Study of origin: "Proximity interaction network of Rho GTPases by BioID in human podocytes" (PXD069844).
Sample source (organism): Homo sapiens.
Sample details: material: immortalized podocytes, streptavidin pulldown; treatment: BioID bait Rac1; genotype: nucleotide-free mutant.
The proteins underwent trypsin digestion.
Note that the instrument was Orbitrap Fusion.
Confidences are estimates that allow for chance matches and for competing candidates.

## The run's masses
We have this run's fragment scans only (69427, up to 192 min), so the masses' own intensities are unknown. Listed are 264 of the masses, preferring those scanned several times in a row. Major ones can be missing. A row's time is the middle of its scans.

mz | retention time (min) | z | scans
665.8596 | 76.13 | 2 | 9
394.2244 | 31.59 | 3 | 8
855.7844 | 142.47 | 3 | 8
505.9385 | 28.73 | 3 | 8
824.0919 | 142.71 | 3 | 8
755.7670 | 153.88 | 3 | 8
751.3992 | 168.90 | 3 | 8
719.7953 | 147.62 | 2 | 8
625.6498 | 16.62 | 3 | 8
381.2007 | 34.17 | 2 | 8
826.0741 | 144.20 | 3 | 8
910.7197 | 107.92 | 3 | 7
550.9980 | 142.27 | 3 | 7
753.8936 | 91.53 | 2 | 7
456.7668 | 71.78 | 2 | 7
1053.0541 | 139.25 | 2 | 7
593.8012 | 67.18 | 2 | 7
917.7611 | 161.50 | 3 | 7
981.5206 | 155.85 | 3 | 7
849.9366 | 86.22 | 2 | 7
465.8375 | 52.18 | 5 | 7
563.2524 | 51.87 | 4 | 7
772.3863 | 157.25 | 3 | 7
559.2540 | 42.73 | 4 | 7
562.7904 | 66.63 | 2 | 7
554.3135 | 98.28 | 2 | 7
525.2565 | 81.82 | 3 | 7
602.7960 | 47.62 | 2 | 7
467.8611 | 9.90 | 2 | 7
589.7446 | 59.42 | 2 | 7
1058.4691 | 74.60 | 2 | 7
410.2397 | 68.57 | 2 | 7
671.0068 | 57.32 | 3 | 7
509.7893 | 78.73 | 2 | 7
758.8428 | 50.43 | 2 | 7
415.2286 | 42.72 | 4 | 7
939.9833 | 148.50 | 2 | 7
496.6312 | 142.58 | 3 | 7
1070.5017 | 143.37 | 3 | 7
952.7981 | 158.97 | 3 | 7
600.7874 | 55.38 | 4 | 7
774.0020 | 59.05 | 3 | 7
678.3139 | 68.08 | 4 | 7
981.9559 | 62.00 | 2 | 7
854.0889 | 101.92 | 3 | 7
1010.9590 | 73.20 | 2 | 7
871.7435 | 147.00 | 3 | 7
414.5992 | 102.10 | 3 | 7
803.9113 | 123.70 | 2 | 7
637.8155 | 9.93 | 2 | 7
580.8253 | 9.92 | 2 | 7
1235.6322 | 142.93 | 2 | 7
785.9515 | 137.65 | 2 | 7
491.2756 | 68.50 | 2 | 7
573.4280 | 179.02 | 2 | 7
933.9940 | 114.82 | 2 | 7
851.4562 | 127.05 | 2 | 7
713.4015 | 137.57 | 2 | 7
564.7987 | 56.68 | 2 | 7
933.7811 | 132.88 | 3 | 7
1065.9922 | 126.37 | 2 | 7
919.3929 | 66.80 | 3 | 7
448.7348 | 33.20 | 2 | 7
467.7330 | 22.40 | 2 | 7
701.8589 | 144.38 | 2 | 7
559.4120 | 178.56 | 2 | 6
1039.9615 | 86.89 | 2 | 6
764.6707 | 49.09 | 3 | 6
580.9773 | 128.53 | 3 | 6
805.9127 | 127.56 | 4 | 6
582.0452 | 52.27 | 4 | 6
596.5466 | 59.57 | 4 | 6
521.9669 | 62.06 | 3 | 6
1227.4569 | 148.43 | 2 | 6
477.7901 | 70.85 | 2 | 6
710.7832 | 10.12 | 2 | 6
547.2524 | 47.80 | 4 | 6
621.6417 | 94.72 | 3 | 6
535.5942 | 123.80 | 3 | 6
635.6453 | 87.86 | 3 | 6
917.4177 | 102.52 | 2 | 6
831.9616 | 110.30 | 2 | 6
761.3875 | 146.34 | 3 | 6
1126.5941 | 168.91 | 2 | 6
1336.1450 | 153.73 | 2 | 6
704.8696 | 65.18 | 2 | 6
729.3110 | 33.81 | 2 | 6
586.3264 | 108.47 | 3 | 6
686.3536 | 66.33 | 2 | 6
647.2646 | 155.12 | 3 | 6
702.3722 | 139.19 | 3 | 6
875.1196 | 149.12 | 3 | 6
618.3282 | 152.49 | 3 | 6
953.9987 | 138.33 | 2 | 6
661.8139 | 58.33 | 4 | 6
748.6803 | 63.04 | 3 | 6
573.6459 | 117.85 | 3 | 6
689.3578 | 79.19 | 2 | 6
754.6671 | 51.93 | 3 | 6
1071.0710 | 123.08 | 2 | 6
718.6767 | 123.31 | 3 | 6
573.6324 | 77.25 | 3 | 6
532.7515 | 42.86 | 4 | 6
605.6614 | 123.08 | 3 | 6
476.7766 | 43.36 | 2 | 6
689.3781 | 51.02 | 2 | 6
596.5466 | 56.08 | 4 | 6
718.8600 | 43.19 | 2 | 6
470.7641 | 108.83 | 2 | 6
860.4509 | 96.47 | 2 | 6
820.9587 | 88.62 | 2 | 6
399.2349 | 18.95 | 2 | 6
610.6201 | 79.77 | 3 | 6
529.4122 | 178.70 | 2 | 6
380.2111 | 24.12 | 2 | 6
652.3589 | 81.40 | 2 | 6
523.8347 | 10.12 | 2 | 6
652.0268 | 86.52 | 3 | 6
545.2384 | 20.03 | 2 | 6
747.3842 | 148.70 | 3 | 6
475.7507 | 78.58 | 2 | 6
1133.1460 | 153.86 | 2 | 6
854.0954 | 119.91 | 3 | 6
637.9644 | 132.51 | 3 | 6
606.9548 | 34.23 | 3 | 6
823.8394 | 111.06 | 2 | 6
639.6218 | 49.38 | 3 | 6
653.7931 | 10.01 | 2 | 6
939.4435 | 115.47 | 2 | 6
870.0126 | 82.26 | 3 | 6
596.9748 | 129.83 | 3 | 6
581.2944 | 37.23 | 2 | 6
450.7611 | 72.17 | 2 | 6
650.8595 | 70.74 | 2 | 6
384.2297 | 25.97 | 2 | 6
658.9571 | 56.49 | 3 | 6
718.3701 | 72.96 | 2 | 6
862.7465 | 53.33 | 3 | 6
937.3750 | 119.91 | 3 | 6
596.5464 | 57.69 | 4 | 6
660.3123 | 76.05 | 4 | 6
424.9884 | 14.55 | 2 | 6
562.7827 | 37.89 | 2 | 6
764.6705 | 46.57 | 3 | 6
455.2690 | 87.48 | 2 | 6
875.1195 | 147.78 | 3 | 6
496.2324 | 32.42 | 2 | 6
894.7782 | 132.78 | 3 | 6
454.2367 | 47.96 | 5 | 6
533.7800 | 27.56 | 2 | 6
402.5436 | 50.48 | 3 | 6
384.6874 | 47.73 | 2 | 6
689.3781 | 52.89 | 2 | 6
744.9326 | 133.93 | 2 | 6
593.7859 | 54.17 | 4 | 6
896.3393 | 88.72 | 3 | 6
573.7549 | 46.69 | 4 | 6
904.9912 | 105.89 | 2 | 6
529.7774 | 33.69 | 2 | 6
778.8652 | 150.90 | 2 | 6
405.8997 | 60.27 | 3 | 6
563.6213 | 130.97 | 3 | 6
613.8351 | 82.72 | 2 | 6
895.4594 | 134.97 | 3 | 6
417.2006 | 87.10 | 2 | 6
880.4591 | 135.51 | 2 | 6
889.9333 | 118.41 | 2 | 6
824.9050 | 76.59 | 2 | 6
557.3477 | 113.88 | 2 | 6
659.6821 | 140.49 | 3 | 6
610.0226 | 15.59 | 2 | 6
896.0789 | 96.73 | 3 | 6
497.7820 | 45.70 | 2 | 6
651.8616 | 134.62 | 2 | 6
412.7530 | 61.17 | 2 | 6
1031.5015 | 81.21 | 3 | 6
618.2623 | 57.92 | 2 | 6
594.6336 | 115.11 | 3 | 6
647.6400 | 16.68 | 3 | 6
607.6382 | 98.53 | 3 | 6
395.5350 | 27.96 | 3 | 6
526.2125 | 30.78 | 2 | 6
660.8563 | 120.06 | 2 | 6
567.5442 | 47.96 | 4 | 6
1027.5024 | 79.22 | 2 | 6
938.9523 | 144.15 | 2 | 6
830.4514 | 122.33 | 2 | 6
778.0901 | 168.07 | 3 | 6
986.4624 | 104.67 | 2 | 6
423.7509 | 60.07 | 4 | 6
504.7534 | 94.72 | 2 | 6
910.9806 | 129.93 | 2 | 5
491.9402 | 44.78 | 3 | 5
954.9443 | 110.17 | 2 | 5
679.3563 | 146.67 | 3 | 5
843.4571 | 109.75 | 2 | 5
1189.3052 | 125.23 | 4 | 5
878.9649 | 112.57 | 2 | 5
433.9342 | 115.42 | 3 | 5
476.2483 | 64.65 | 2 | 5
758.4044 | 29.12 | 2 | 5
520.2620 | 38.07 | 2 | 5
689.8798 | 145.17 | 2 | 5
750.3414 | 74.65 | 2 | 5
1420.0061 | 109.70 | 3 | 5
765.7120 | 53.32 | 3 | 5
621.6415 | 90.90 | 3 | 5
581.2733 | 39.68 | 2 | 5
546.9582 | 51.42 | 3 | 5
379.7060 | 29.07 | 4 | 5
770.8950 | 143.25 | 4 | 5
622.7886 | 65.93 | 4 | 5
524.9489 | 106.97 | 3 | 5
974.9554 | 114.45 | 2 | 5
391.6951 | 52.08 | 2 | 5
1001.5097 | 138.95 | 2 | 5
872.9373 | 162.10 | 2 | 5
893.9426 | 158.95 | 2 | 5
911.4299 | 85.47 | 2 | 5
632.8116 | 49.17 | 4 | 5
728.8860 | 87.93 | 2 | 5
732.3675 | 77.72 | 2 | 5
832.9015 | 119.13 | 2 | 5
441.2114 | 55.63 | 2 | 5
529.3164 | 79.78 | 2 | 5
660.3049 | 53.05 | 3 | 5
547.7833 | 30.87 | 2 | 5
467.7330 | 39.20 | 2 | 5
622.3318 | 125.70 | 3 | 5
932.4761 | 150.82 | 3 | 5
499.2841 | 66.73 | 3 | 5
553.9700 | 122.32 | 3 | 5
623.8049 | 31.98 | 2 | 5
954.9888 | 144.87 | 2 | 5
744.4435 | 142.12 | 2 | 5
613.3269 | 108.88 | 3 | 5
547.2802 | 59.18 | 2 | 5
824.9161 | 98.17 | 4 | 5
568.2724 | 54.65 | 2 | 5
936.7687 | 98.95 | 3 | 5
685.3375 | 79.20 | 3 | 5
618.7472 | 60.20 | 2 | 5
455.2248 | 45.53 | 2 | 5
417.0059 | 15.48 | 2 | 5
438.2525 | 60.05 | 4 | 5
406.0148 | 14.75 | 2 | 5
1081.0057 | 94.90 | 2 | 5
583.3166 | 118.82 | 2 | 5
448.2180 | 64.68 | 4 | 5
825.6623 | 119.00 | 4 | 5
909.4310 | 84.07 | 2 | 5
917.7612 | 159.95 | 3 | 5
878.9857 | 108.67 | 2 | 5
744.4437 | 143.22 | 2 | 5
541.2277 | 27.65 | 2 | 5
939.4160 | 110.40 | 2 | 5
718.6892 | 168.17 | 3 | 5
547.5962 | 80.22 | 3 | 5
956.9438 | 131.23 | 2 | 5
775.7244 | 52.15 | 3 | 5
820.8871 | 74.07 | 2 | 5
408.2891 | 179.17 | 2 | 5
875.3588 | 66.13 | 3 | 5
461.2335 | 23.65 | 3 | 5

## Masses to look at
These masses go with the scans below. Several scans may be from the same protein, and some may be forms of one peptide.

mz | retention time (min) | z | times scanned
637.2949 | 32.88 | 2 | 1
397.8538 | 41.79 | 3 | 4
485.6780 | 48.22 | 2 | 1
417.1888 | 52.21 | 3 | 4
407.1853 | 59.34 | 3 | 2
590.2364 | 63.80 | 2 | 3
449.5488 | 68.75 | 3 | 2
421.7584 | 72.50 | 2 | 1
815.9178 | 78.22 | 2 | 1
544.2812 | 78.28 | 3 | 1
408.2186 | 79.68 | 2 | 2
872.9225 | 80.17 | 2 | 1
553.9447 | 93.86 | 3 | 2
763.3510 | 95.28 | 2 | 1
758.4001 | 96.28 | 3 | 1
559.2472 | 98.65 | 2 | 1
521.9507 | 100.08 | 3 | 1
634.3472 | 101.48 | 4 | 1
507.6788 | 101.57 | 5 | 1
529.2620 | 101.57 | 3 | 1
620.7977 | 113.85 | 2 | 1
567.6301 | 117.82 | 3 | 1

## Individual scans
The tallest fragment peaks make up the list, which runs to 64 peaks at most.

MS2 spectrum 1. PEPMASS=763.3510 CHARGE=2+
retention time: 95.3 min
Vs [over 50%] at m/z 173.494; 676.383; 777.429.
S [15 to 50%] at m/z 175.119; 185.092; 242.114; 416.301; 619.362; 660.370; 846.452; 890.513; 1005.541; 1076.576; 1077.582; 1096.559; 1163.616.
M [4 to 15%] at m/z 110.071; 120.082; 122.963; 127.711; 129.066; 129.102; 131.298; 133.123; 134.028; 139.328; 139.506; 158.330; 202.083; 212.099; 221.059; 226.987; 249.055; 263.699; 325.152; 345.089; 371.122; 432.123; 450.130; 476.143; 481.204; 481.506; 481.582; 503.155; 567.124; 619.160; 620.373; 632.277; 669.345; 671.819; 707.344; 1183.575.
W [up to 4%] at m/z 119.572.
ID: C(cm)SNSADITGPSFIR [0.99]
Source protein: Rho GTPase-activating protein 29 (ARHGAP29, Q52LW3)
Peaks accounted for:
120.082: imm(F)
134.028: a1
175.119: y1
185.092: int PS
202.083: int SN
221.059: a2
242.114: int GPS
249.055: b2
345.089: b3-H2O
432.123: b4-H2O
450.130: b4
503.155: b5-H2O
619.160: b6-NH3
619.362: y5
676.383: y6
777.429: y7
890.513: y8
1005.541: y9
1076.576: y10
1077.582: y10 isotope
1163.616: y11

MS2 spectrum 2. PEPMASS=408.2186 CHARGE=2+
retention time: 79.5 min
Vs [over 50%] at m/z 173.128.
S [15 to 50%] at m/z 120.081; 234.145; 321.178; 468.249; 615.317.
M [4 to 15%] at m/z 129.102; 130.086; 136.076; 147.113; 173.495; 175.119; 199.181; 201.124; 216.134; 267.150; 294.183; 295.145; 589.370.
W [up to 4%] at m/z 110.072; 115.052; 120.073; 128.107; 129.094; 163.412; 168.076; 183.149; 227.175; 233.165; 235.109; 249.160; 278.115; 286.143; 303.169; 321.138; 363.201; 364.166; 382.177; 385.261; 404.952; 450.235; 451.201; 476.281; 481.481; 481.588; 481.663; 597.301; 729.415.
ID: SLFFSSK [0.99]
Source protein: Rho GTPase-activating protein 29 (ARHGAP29, Q52LW3)
Peaks accounted for:
120.081: imm(F)
129.102: y1-H2O
130.086: y1-NH3
147.113: y1
173.128: a2
201.124: b2
216.134: y2-H2O
234.145: y2
235.109: int FS
267.150: int FF-CO
295.145: int FF
303.169: y3-H2O
321.178: y3
364.166: int FFS-H2O
382.177: int FFS
450.235: y4-H2O
468.249: y4
597.301: y5-H2O
615.317: y5

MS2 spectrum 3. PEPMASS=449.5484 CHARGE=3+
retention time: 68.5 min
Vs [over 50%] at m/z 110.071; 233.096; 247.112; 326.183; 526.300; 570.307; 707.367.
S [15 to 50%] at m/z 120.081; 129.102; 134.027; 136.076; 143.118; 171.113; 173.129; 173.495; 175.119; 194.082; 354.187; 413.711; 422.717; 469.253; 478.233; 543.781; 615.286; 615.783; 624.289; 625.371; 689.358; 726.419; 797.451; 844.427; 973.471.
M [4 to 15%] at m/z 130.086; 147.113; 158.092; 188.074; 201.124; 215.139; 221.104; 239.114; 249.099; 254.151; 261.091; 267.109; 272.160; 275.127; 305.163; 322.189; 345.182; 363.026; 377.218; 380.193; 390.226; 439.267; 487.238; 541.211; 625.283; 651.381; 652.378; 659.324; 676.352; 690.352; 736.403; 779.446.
ID: VC(cm)IEHHTFFR [0.99]
Source protein: Band 4.1-like protein 1 (EPB41L1, Q9H4G0)
Peaks accounted for:
110.071: imm(H)
120.081: imm(F)
158.092: y1-NH3
175.119: y1
221.104: int HT-H2O
233.096: a2
239.114: int HT
249.099: int EH-H2O
261.091: b2
267.109: int EH
275.127: int HH
305.163: y2-NH3
322.189: y2
345.182: y5-H2O(2+)
354.187: y5(2+)
380.193: int IEH
413.711: y6-H2O(2+)
422.717: y6(2+)
478.233: y7-H2O(2+)
487.238: y7(2+)
541.211: int C(cm)IEH
543.781: y8(2+)
570.307: y4
615.286: y9-H2O(2+)
615.783: y9-H2O(2+) isotope
624.289: y9(2+)
689.358: y5-H2O
707.367: y5
844.427: y6
973.471: y7

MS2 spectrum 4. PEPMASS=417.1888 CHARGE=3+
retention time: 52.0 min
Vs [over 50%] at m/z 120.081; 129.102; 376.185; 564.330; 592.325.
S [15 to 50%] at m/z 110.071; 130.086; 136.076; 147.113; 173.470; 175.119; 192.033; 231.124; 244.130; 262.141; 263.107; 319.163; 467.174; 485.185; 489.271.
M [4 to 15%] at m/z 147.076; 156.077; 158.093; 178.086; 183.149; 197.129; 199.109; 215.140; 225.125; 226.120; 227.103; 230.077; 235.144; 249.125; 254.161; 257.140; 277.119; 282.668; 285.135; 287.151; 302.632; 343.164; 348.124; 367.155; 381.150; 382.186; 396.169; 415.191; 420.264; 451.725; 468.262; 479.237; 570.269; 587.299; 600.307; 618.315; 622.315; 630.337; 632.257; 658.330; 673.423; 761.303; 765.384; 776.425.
ID: C(cm)K(cm)HFELGGDK [0.75]
Source protein: Large ribosomal subunit protein eL42 (RPL36A, P83881) (or a close relative), if the peptide is right
Peaks accounted for:
110.071: imm(H)
120.081: imm(F)
129.102: y1-H2O
130.086: y1-NH3
147.113: y1
230.077: int GGD
244.130: y2-H2O
249.125: int FE-CO
257.140: int HF-CO
262.141: y2
277.119: int FE
285.135: int HF
319.163: y3
343.164: int LGGD
348.124: b2
376.185: y4
381.150: b5(2+)
451.725: y8(2+)
467.174: b3-H2O
485.185: b3
489.271: y5
600.307: y6-H2O
618.315: y6
632.257: b4
761.303: b5
765.384: y7

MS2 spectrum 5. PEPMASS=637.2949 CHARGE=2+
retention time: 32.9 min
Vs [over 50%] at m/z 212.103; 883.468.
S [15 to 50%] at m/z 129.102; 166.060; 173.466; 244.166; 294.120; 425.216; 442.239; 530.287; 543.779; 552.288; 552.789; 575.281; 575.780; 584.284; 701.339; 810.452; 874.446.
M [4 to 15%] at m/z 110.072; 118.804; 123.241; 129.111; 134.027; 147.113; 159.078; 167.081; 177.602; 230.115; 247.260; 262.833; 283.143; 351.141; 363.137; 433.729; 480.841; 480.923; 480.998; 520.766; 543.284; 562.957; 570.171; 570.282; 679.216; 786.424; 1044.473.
ID: ASAC(cm)PGQATGQPK [0.99]
Source protein: Rho GTPase-activating protein 29 (ARHGAP29, Q52LW3)
Peaks accounted for:
129.102: y1-H2O
147.113: y1
159.078: b2
212.103: b3-H2O
230.115: b3
244.166: y2
283.143: int PGQ
433.729: y9-NH3(2+)
442.239: y9(2+)
530.287: y5
786.424: y8
883.468: y9
1044.473: y10

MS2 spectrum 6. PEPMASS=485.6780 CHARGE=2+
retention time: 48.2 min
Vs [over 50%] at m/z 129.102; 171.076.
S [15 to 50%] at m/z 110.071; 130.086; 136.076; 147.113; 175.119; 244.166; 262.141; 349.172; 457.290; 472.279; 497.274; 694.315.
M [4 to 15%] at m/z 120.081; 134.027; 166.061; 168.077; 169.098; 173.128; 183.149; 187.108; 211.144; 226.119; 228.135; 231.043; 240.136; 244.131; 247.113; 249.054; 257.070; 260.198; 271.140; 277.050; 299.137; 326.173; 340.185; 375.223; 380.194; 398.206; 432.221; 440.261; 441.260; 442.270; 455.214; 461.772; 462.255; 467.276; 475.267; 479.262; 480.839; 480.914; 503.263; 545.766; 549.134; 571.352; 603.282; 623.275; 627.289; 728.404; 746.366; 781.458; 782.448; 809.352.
ID: C(cm)DAC(cm)LSDK [0.99]
Source protein: Rho GTPase-activating protein 29 (ARHGAP29, Q52LW3)
Peaks accounted for:
129.102: y1-H2O
130.086: y1-NH3
134.027: a1
147.113: y1
244.131: y2-H2O
249.054: a2
262.141: y2
277.050: b2
349.172: y3
462.255: y4
623.275: y5
694.315: y6

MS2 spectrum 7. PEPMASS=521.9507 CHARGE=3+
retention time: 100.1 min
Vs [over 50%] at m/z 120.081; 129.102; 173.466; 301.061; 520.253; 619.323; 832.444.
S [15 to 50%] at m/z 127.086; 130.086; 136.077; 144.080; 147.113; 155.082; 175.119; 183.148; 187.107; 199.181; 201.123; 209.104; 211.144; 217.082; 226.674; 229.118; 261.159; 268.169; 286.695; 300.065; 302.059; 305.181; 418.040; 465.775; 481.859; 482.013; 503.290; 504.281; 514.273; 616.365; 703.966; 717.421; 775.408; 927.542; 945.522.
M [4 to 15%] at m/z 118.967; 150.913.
ID: HAPDVVLDTLEQVK [0.99]
Source protein: SLIT-ROBO Rho GTPase-activating protein 1 (SRGAP1, Q7Z6B7)
Peaks accounted for:
129.102: y1-H2O
130.086: y1-NH3
147.113: y1
209.104: b2
503.290: y4
520.253: b5
616.365: y5
619.323: b6
717.421: y6
832.444: y7
945.522: y8

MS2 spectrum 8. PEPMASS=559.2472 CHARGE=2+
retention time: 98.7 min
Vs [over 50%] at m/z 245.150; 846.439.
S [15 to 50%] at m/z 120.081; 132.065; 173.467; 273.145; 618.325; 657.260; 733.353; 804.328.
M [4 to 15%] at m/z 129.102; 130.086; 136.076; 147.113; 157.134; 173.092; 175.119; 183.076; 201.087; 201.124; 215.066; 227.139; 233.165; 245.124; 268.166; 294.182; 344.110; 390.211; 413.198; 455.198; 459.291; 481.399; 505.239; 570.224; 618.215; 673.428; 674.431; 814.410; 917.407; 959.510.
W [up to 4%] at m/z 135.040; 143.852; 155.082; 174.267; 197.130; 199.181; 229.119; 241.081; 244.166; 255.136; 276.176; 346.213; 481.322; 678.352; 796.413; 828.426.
ID: EAIFSDC(cm)FK [0.99]
Source protein: Rho GTPase-activating protein 29 (ARHGAP29, Q52LW3)
Peaks accounted for:
120.081: imm(F)
129.102: y1-H2O
130.086: y1-NH3
147.113: y1
173.092: a2
183.076: b2-H2O
201.087: b2
294.182: y2
455.198: y3
570.224: y4
657.260: y5
804.328: y6
917.407: y7

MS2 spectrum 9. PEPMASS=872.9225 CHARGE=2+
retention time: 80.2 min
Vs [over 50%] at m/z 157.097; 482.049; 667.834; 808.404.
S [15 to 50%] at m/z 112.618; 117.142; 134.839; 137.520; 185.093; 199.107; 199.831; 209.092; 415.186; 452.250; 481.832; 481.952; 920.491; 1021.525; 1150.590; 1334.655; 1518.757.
ID: EPPSPSETGPNSLGTFK [0.90]
Source protein: Rho GTPase-activating protein 29 (ARHGAP29, Q52LW3)
Peaks accounted for:
157.097: int PS-CO
185.093: int PS
199.107: a2
209.092: b2-H2O
415.186: int PSET
452.250: y4
667.834: y13(2+)
808.404: y16(2+)
920.491: y9
1021.525: y10
1150.590: y11
1334.655: y13
1518.757: y15

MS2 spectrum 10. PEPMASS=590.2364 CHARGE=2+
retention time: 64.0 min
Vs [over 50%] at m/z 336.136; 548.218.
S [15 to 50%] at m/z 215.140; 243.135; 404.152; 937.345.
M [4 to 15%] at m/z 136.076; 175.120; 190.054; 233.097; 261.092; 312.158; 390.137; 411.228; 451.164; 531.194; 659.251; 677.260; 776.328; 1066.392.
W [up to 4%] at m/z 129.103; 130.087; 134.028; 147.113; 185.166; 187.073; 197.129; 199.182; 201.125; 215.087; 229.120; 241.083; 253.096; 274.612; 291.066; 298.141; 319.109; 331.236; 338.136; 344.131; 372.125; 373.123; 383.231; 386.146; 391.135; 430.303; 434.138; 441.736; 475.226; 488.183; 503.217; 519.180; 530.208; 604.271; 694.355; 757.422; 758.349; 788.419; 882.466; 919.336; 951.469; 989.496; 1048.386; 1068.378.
ID: LEC(cm)VEPN(deam)C(cm)R [0.99]
Source protein: Large ribosomal subunit protein eL42 (RPL36A, P83881) (or a close relative)
Peaks accounted for:
175.120: y1
201.125: int VE-CO
215.140: a2
229.120: int VE
233.097: int C(cm)V-CO
243.135: b2
261.092: int C(cm)V
274.612: y4(2+)
291.066: int EC(cm)
319.109: y2-NH3
336.136: y2
372.125: int EC(cm)V-H2O
390.137: int EC(cm)V
404.152: b3
434.138: y3-NH3
451.164: y3
475.226: a4
503.217: b4
519.180: int EC(cm)VE
530.208: y4-H2O
531.194: y4-NH3
548.218: y4
659.251: y5-H2O
677.260: y5
776.328: y6
919.336: y7-H2O
937.345: y7
1048.386: y8-H2O
1066.392: y8

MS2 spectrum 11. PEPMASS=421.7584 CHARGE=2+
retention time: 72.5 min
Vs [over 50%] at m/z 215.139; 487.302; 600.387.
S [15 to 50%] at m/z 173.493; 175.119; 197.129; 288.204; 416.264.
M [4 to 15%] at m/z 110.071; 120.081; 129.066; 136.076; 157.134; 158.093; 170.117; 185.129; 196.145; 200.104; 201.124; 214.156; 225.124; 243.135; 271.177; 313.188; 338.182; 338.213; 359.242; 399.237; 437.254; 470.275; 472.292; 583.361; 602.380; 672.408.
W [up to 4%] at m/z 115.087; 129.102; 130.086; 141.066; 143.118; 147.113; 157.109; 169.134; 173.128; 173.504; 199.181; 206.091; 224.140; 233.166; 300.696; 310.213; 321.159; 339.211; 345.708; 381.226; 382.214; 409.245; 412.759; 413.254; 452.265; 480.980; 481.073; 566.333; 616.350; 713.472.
ID: EILAQLR [0.99]
Source protein: Rho GTPase-activating protein 29 (ARHGAP29, Q52LW3)
Peaks accounted for:
157.109: y1-H2O
157.134: int LA-CO
158.093: y1-NH3
175.119: y1
185.129: int LA
200.104: int AQ
215.139: a2
225.124: b2-H2O
243.135: b2
271.177: y2-NH3
288.204: y2
300.696: y5(2+)
313.188: int LAQ
338.213: b3-H2O
399.237: y3-NH3
409.245: b4-H2O
412.759: prec-H2O(2+)
416.264: y3
470.275: y4-NH3
487.302: y4
583.361: y5-NH3
600.387: y5
713.472: y6

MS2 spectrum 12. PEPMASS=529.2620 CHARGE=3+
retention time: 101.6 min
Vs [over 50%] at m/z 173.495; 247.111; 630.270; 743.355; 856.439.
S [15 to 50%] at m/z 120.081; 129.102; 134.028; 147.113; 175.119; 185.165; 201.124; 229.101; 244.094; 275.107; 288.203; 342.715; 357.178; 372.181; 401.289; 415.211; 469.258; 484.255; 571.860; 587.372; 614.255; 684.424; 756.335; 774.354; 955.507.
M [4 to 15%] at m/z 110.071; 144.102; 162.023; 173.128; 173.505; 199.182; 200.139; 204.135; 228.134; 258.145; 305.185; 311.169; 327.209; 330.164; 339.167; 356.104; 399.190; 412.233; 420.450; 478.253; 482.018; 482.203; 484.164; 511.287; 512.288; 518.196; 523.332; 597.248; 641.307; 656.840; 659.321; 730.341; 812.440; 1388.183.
ID: C(cm)LENLVIIC(cm)GHQK [0.99]
Source protein: Rho GTPase-activating protein 29 (ARHGAP29, Q52LW3)
Peaks accounted for:
110.071: imm(H)
129.102: y1-H2O
134.028: a1
147.113: y1
200.139: int NL-CO
228.134: int NL
244.094: int EN
247.111: a2
258.145: y2-NH3
275.107: b2
339.167: int LEN-H2O
356.104: int C(cm)GH
357.178: int LEN
372.181: y6(2+)
412.233: y3
469.258: y4
478.253: y8(2+)
484.164: int C(cm)GHQ
518.196: b4
614.255: b5-NH3
630.270: y5
730.341: b6
743.355: y6
856.439: y7
955.507: y8

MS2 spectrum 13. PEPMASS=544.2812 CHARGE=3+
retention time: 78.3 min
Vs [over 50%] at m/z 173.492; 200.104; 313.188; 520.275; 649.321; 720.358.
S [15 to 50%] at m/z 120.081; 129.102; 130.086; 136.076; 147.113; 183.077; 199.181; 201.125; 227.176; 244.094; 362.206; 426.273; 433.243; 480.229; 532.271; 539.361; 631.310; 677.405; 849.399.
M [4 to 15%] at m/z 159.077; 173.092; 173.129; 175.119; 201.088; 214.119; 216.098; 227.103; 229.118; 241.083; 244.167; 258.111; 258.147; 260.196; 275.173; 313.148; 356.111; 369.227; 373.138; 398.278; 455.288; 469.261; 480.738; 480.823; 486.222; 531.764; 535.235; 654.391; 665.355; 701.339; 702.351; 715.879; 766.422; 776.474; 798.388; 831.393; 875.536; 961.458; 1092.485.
ID: AQLLLDQEAESASQK [0.99]
Source protein: Rho GTPase-activating protein 29 (ARHGAP29, Q52LW3)
Peaks accounted for:
129.102: y1-H2O
130.086: y1-NH3
147.113: y1
159.077: int SA
173.092: y3-NH3(2+)
183.077: b2-NH3
199.181: int LL-CO
200.104: b2
201.088: int EA
201.125: int LD-CO
216.098: int SQ
227.176: int LL
229.118: int LD
244.094: int DQ
258.111: int QE
258.147: y2-NH3
275.173: y2
313.188: b3
362.206: y3
373.138: int DQE
398.278: a4
426.273: b4
433.243: y4
455.288: int LLLD
480.229: y9-H2O(2+)
486.222: int LDQE
520.275: y5
539.361: b5
631.310: y6-H2O
649.321: y6
654.391: b6
702.351: y7-H2O
720.358: y7
831.393: y8-H2O
849.399: y8
1092.485: y10

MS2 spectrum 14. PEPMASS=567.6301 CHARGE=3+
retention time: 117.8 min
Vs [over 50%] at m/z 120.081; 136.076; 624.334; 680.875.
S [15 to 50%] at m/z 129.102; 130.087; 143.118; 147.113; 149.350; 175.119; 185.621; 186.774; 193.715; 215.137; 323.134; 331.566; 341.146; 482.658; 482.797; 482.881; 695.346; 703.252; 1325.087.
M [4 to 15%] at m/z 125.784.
ID: (pyro)-QASALIDRPAPFFER [0.90]
Source protein: Band 4.1-like protein 1 (EPB41L1, Q9H4G0)
Peaks accounted for:
120.081: imm(F)
175.119: y1
323.134: b4-H2O
341.146: b4
624.334: y10(2+)
680.875: y11(2+)
695.346: y5

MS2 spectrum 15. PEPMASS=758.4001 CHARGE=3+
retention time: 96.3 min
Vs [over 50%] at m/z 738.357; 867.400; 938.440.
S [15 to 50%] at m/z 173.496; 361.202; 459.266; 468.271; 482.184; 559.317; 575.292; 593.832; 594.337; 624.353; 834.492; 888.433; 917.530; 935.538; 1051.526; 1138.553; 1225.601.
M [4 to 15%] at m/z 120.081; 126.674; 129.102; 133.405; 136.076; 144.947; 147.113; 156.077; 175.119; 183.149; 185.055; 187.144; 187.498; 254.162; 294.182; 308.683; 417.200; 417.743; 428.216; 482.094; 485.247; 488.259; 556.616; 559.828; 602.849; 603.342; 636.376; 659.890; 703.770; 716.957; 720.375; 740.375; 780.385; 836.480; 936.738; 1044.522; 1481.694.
ID: PRPTTAPITISSLAEYSNQAR [0.99]
Source protein: Rho GTPase-activating protein 29 (ARHGAP29, Q52LW3)
Peaks accounted for:
136.076: imm(Y)
175.119: y1
254.162: b2
361.202: b7(2+)
417.743: b8(2+)
459.266: b9-H2O(2+)
468.271: b9(2+)
488.259: y4
559.317: b11-H2O(2+)
559.828: b11-NH3(2+)
575.292: y5
602.849: b12-H2O(2+)
603.342: b12-NH3(2+)
624.353: b6
720.375: y13(2+)
738.357: y6
834.492: b8
867.400: y7
917.530: b9-H2O
935.538: b9
938.440: y8
1051.526: y9
1138.553: y10
1225.601: y11

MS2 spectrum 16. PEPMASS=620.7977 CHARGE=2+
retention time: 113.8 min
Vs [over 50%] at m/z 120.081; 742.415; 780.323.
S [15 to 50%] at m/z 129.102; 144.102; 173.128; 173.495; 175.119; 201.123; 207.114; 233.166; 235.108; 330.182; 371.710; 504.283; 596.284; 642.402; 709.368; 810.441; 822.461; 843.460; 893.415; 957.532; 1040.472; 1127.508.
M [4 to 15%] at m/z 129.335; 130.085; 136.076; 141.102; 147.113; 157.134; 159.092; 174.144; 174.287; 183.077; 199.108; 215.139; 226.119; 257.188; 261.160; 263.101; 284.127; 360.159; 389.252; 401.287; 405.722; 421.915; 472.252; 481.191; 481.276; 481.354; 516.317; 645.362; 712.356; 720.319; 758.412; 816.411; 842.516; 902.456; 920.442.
ID: ISFLC(cm)DDLTR [0.99]
Source protein: CUB domain-containing protein 1 (CDCP1, Q9H5V8)
Peaks accounted for:
120.081: imm(F)
173.128: a2
175.119: y1
201.123: b2
330.182: b3-H2O
389.252: y3
504.283: y4
780.323: y6
893.415: y7
1040.472: y8
1127.508: y9
Probably co-isolated: FDDDKVSIVTPEDILR/3 at m/z 621.32, with y3 401.287, y4 516.317, y5 645.362, b6 720.319, y6 742.415, y7 843.460, b8 920.442

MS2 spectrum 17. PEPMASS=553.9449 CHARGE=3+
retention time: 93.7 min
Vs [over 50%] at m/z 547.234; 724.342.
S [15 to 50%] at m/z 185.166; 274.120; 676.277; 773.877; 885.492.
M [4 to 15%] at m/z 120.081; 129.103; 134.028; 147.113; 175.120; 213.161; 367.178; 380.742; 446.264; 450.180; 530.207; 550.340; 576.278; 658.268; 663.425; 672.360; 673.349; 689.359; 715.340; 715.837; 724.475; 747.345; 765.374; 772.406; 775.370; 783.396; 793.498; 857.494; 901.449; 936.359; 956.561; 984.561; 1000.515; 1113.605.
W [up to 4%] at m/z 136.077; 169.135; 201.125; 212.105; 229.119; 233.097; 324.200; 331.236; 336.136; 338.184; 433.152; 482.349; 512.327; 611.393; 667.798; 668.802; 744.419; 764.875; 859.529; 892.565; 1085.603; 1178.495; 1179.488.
ID: IVLRLEC(cm)VEPNC(cm)R [0.99]
Source protein: Large ribosomal subunit protein eL42 (RPL36A, P83881) (or a close relative)
Peaks accounted for:
175.120: y1
185.166: a2
201.125: int VE-CO
212.105: int PN
213.161: b2
229.119: int VE
274.120: y4(2+)
336.136: y2
433.152: y3-NH3
450.180: y3
482.349: b4
530.207: y4-NH3
547.234: y4
658.268: y5-H2O
667.798: y10(2+)
676.277: y5
715.340: y11-H2O(2+)
715.837: y11-H2O(2+) isotope
724.342: y11(2+)
724.475: b6
764.875: y12-H2O(2+)
765.374: y12-H2O(2+) isotope
773.877: y12(2+)
857.494: a7
885.492: b7
936.359: y7
956.561: a8
984.561: b8
1085.603: a9
1113.605: b9
1178.495: y9
1179.488: y9 isotope

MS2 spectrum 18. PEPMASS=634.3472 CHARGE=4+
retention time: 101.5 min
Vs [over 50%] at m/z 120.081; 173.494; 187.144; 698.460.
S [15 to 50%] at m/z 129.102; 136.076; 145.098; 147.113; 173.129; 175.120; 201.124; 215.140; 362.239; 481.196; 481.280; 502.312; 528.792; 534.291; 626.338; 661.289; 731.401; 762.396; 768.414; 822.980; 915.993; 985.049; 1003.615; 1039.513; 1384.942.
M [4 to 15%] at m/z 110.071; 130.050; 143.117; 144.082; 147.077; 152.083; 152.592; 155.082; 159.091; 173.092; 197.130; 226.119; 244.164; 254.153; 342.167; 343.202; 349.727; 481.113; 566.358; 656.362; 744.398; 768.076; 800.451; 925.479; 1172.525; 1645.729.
ID: TLQPQHWTTFYKPHAPIISIR [0.90]
Source protein: Rho GTPase-activating protein 29 (ARHGAP29, Q52LW3)
Peaks accounted for:
110.071: imm(H)
120.081: imm(F)
136.076: imm(Y)
159.091: imm(W)
173.129: int IS-CO
175.120: y1
187.144: a2
197.130: b2-H2O
201.124: int IS
215.140: b2
226.119: int QP
343.202: b3
349.727: y6(2+)
481.280: y12(3+)
502.312: y9(2+)
566.358: y10(2+)
656.362: y16(3+)
698.460: y6
731.401: y18(3+)
1003.615: y9

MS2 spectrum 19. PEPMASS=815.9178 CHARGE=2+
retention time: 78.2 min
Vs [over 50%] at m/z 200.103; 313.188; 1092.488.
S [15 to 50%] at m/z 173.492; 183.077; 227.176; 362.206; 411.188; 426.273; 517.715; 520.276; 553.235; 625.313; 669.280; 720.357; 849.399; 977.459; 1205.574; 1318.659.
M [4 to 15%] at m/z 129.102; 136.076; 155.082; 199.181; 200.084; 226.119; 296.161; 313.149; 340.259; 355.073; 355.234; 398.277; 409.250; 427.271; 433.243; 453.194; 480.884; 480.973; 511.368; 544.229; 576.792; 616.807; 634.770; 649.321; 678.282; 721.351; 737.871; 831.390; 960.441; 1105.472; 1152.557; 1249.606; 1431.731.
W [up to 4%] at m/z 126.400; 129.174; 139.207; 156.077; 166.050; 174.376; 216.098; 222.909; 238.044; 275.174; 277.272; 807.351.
The same neutral mass as scan 13, in a different charge state and at about the same time. The peaks in common include that scan's y2, y3, y4, y5, y6, y7, y8 and y10.
ID: AQLLLDQEAESASQK [0.99]
Source protein: Rho GTPase-activating protein 29 (ARHGAP29, Q52LW3)
Peaks accounted for:
129.102: y1-H2O
183.077: b2-NH3
199.181: int LL-CO
200.103: b2
216.098: int SQ
227.176: int LL
275.174: y2
296.161: b3-NH3
313.188: b3
340.259: int LLL
355.234: int QLL
362.206: y3
398.277: a4
409.250: b4-NH3
426.273: b4
433.243: y4
520.276: y5
649.321: y6
720.357: y7
831.390: y8-H2O
849.399: y8
960.441: y9-NH3
977.459: y9
1092.488: y10
1205.574: y11
1318.659: y12
1431.731: y13

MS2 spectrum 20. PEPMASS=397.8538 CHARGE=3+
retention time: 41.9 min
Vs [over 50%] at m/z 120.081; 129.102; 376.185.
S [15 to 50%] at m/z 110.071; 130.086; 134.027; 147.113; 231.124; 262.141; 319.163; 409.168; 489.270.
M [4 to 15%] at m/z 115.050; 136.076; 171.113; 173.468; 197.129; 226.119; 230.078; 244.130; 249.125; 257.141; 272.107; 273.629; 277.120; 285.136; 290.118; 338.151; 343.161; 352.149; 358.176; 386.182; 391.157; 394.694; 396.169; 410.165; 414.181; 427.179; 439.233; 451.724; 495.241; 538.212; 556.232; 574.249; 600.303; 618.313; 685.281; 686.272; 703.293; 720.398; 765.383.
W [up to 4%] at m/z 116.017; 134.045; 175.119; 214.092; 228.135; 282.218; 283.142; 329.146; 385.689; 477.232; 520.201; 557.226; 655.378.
ID: C(cm)KHFELGGDK [0.99]
Source protein: Large ribosomal subunit protein eL42 (RPL36A, P83881) (or a close relative)
Peaks accounted for:
110.071: imm(H)
115.050: int GG
120.081: imm(F)
129.102: y1-H2O
130.086: y1-NH3
134.027: a1
147.113: y1
171.113: int LG
214.092: b3(2+)
228.135: int LGG
230.078: int GGD
244.130: y2-H2O
249.125: int FE-CO
257.141: int HF-CO
262.141: y2
272.107: b2-H2O
277.120: int FE
285.136: int HF
290.118: b2
319.163: y3
343.161: int LGGD
352.149: b5(2+)
358.176: y4-H2O
376.185: y4
396.169: int HFE-H2O
409.168: b3-H2O
414.181: int HFE
427.179: b3
451.724: y8(2+)
489.270: y5
556.232: b4-H2O
557.226: b4-NH3
574.249: b4
600.303: y6-H2O
618.313: y6
685.281: b5-H2O
703.293: b5
765.383: y7

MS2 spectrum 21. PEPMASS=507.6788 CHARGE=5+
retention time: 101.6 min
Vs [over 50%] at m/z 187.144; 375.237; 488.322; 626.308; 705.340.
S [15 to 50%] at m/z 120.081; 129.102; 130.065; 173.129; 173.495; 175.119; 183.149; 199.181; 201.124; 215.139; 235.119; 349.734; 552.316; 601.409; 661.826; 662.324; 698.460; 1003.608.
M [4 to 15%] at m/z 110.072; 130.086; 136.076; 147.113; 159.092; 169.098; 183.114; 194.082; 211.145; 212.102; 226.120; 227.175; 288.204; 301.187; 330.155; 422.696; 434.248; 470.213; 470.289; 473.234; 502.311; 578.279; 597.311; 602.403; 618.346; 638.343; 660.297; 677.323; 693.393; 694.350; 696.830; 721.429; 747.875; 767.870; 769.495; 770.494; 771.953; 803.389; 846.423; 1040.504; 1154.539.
Same neutral mass as scan 18, at another charge and at about the same time. The peaks in common include that scan's b2, y1, y6, y6(2+), y9 and y9(2+).
ID: TLQPQHWTTFYKPHAPIISIR [0.99]
Source protein: Rho GTPase-activating protein 29 (ARHGAP29, Q52LW3)
Peaks accounted for:
110.072: imm(H)
120.081: imm(F)
136.076: imm(Y)
159.092: imm(W)
169.098: int AP
173.129: int IS-CO
175.119: y1
183.114: int IS-H2O
183.149: int PI-CO
187.144: a2
199.181: int II-CO
201.124: int IS
211.145: int PI
215.139: b2
226.120: int QP
227.175: int II
235.119: int PH
288.204: y2
349.734: y6(2+)
375.237: y3
488.322: y4
502.311: y9(2+)
601.409: y5
698.460: y6
721.429: y12(2+)
769.495: y7
771.953: y13(2+)
1003.608: y9

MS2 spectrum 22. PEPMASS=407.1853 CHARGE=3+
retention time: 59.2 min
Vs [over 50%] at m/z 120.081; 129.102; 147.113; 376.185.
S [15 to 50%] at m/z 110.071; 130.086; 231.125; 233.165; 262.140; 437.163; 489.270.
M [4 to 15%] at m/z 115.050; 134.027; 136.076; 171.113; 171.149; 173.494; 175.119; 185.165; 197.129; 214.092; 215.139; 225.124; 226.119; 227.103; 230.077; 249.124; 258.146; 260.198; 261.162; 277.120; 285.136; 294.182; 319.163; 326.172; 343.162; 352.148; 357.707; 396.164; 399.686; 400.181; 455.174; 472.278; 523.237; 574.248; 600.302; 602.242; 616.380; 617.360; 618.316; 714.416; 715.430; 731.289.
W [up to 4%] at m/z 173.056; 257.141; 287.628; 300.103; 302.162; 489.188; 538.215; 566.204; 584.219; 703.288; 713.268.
Against scan 20, the neutral mass is about 27.99 Da heavier. Shared peaks include that scan's y1, y2, y3, y4, y5 and y6. Shifted by that mass: that scan's b3 to 455.174, b4 to 602.242, b5 to 731.289.
ID: (fo)-C(cm)KHFELGGDK [0.75]; else C(cm)K(fo)HFELGGDK [0.10]
Source protein: Large ribosomal subunit protein eL42 (RPL36A, P83881) (or a close relative)
Peaks accounted for (top candidate):
110.071: imm(H)
115.050: int GG
120.081: imm(F)
129.102: y1-H2O
130.086: y1-NH3
147.113: y1
171.113: int LG
173.056: int GD
230.077: int GGD
249.124: int FE-CO
257.141: int HF-CO
262.140: y2
277.120: int FE
285.136: int HF
300.103: b2-H2O
319.163: y3
343.162: int LGGD
376.185: y4
437.163: b3-H2O
455.174: b3
489.270: y5
574.248: a4
600.302: y6-H2O
602.242: b4
618.316: y6
703.288: a5
713.268: b5-H2O
731.289: b5

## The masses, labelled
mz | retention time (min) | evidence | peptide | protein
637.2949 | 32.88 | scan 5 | ASAC(cm)PGQATGQPK | ARHGAP29
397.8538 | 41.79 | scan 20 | C(cm)KHFELGGDK | RPL36A (or a close relative)
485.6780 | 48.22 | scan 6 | C(cm)DAC(cm)LSDK | ARHGAP29
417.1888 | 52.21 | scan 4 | C(cm)K(cm)HFELGGDK (uncertain) | RPL36A (or a close relative), if the peptide is right
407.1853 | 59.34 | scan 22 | (fo)-C(cm)KHFELGGDK (site uncertain) | RPL36A (or a close relative)
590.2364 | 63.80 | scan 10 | LEC(cm)VEPN(deam)C(cm)R | RPL36A (or a close relative)
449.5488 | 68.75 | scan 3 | VC(cm)IEHHTFFR | EPB41L1
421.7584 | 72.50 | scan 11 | EILAQLR | ARHGAP29
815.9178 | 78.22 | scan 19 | AQLLLDQEAESASQK | ARHGAP29
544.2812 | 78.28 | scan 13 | AQLLLDQEAESASQK | ARHGAP29
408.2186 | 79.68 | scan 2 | SLFFSSK | ARHGAP29
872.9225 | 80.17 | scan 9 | EPPSPSETGPNSLGTFK | ARHGAP29
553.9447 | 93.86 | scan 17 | IVLRLEC(cm)VEPNC(cm)R | RPL36A (or a close relative)
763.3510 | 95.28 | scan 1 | C(cm)SNSADITGPSFIR | ARHGAP29
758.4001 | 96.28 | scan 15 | PRPTTAPITISSLAEYSNQAR | ARHGAP29
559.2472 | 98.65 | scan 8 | EAIFSDC(cm)FK | ARHGAP29
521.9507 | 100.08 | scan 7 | HAPDVVLDTLEQVK | SRGAP1
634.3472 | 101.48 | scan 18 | TLQPQHWTTFYKPHAPIISIR | ARHGAP29
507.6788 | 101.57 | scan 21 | TLQPQHWTTFYKPHAPIISIR | ARHGAP29
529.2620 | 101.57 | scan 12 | C(cm)LENLVIIC(cm)GHQK | ARHGAP29
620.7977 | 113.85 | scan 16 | ISFLC(cm)DDLTR | CDCP1
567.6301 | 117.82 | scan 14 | (pyro)-QASALIDRPAPFFER | EPB41L1

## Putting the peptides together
- Scans 1, 2, 5, 6, 8, 9, 11, 12, 13, 15, 18, 19 and 21: 11 peptides of Rho GTPase-activating protein 29 (ARHGAP29, Q52LW3). These scans cover residues 64-72, 409-415, 518-531, 586-602, 649-661, 853-873, 925-931, 963-985, 1157-1177 and 1212-1224 of its 1261 residues.
- Scans 3 and 14: 2 peptides of Band 4.1-like protein 1 (EPB41L1, Q9H4G0). These scans cover residues 366-375 and 405-419 of its 881 residues.
- Scans 10, 17, 20 and 22: 3 peptides of Large ribosomal subunit protein eL42 (RPL36A, P83881). These scans cover residues 66-78 and 88-97 of its 106 residues. Each could also come from a close relative. Scan 4 may belong here too.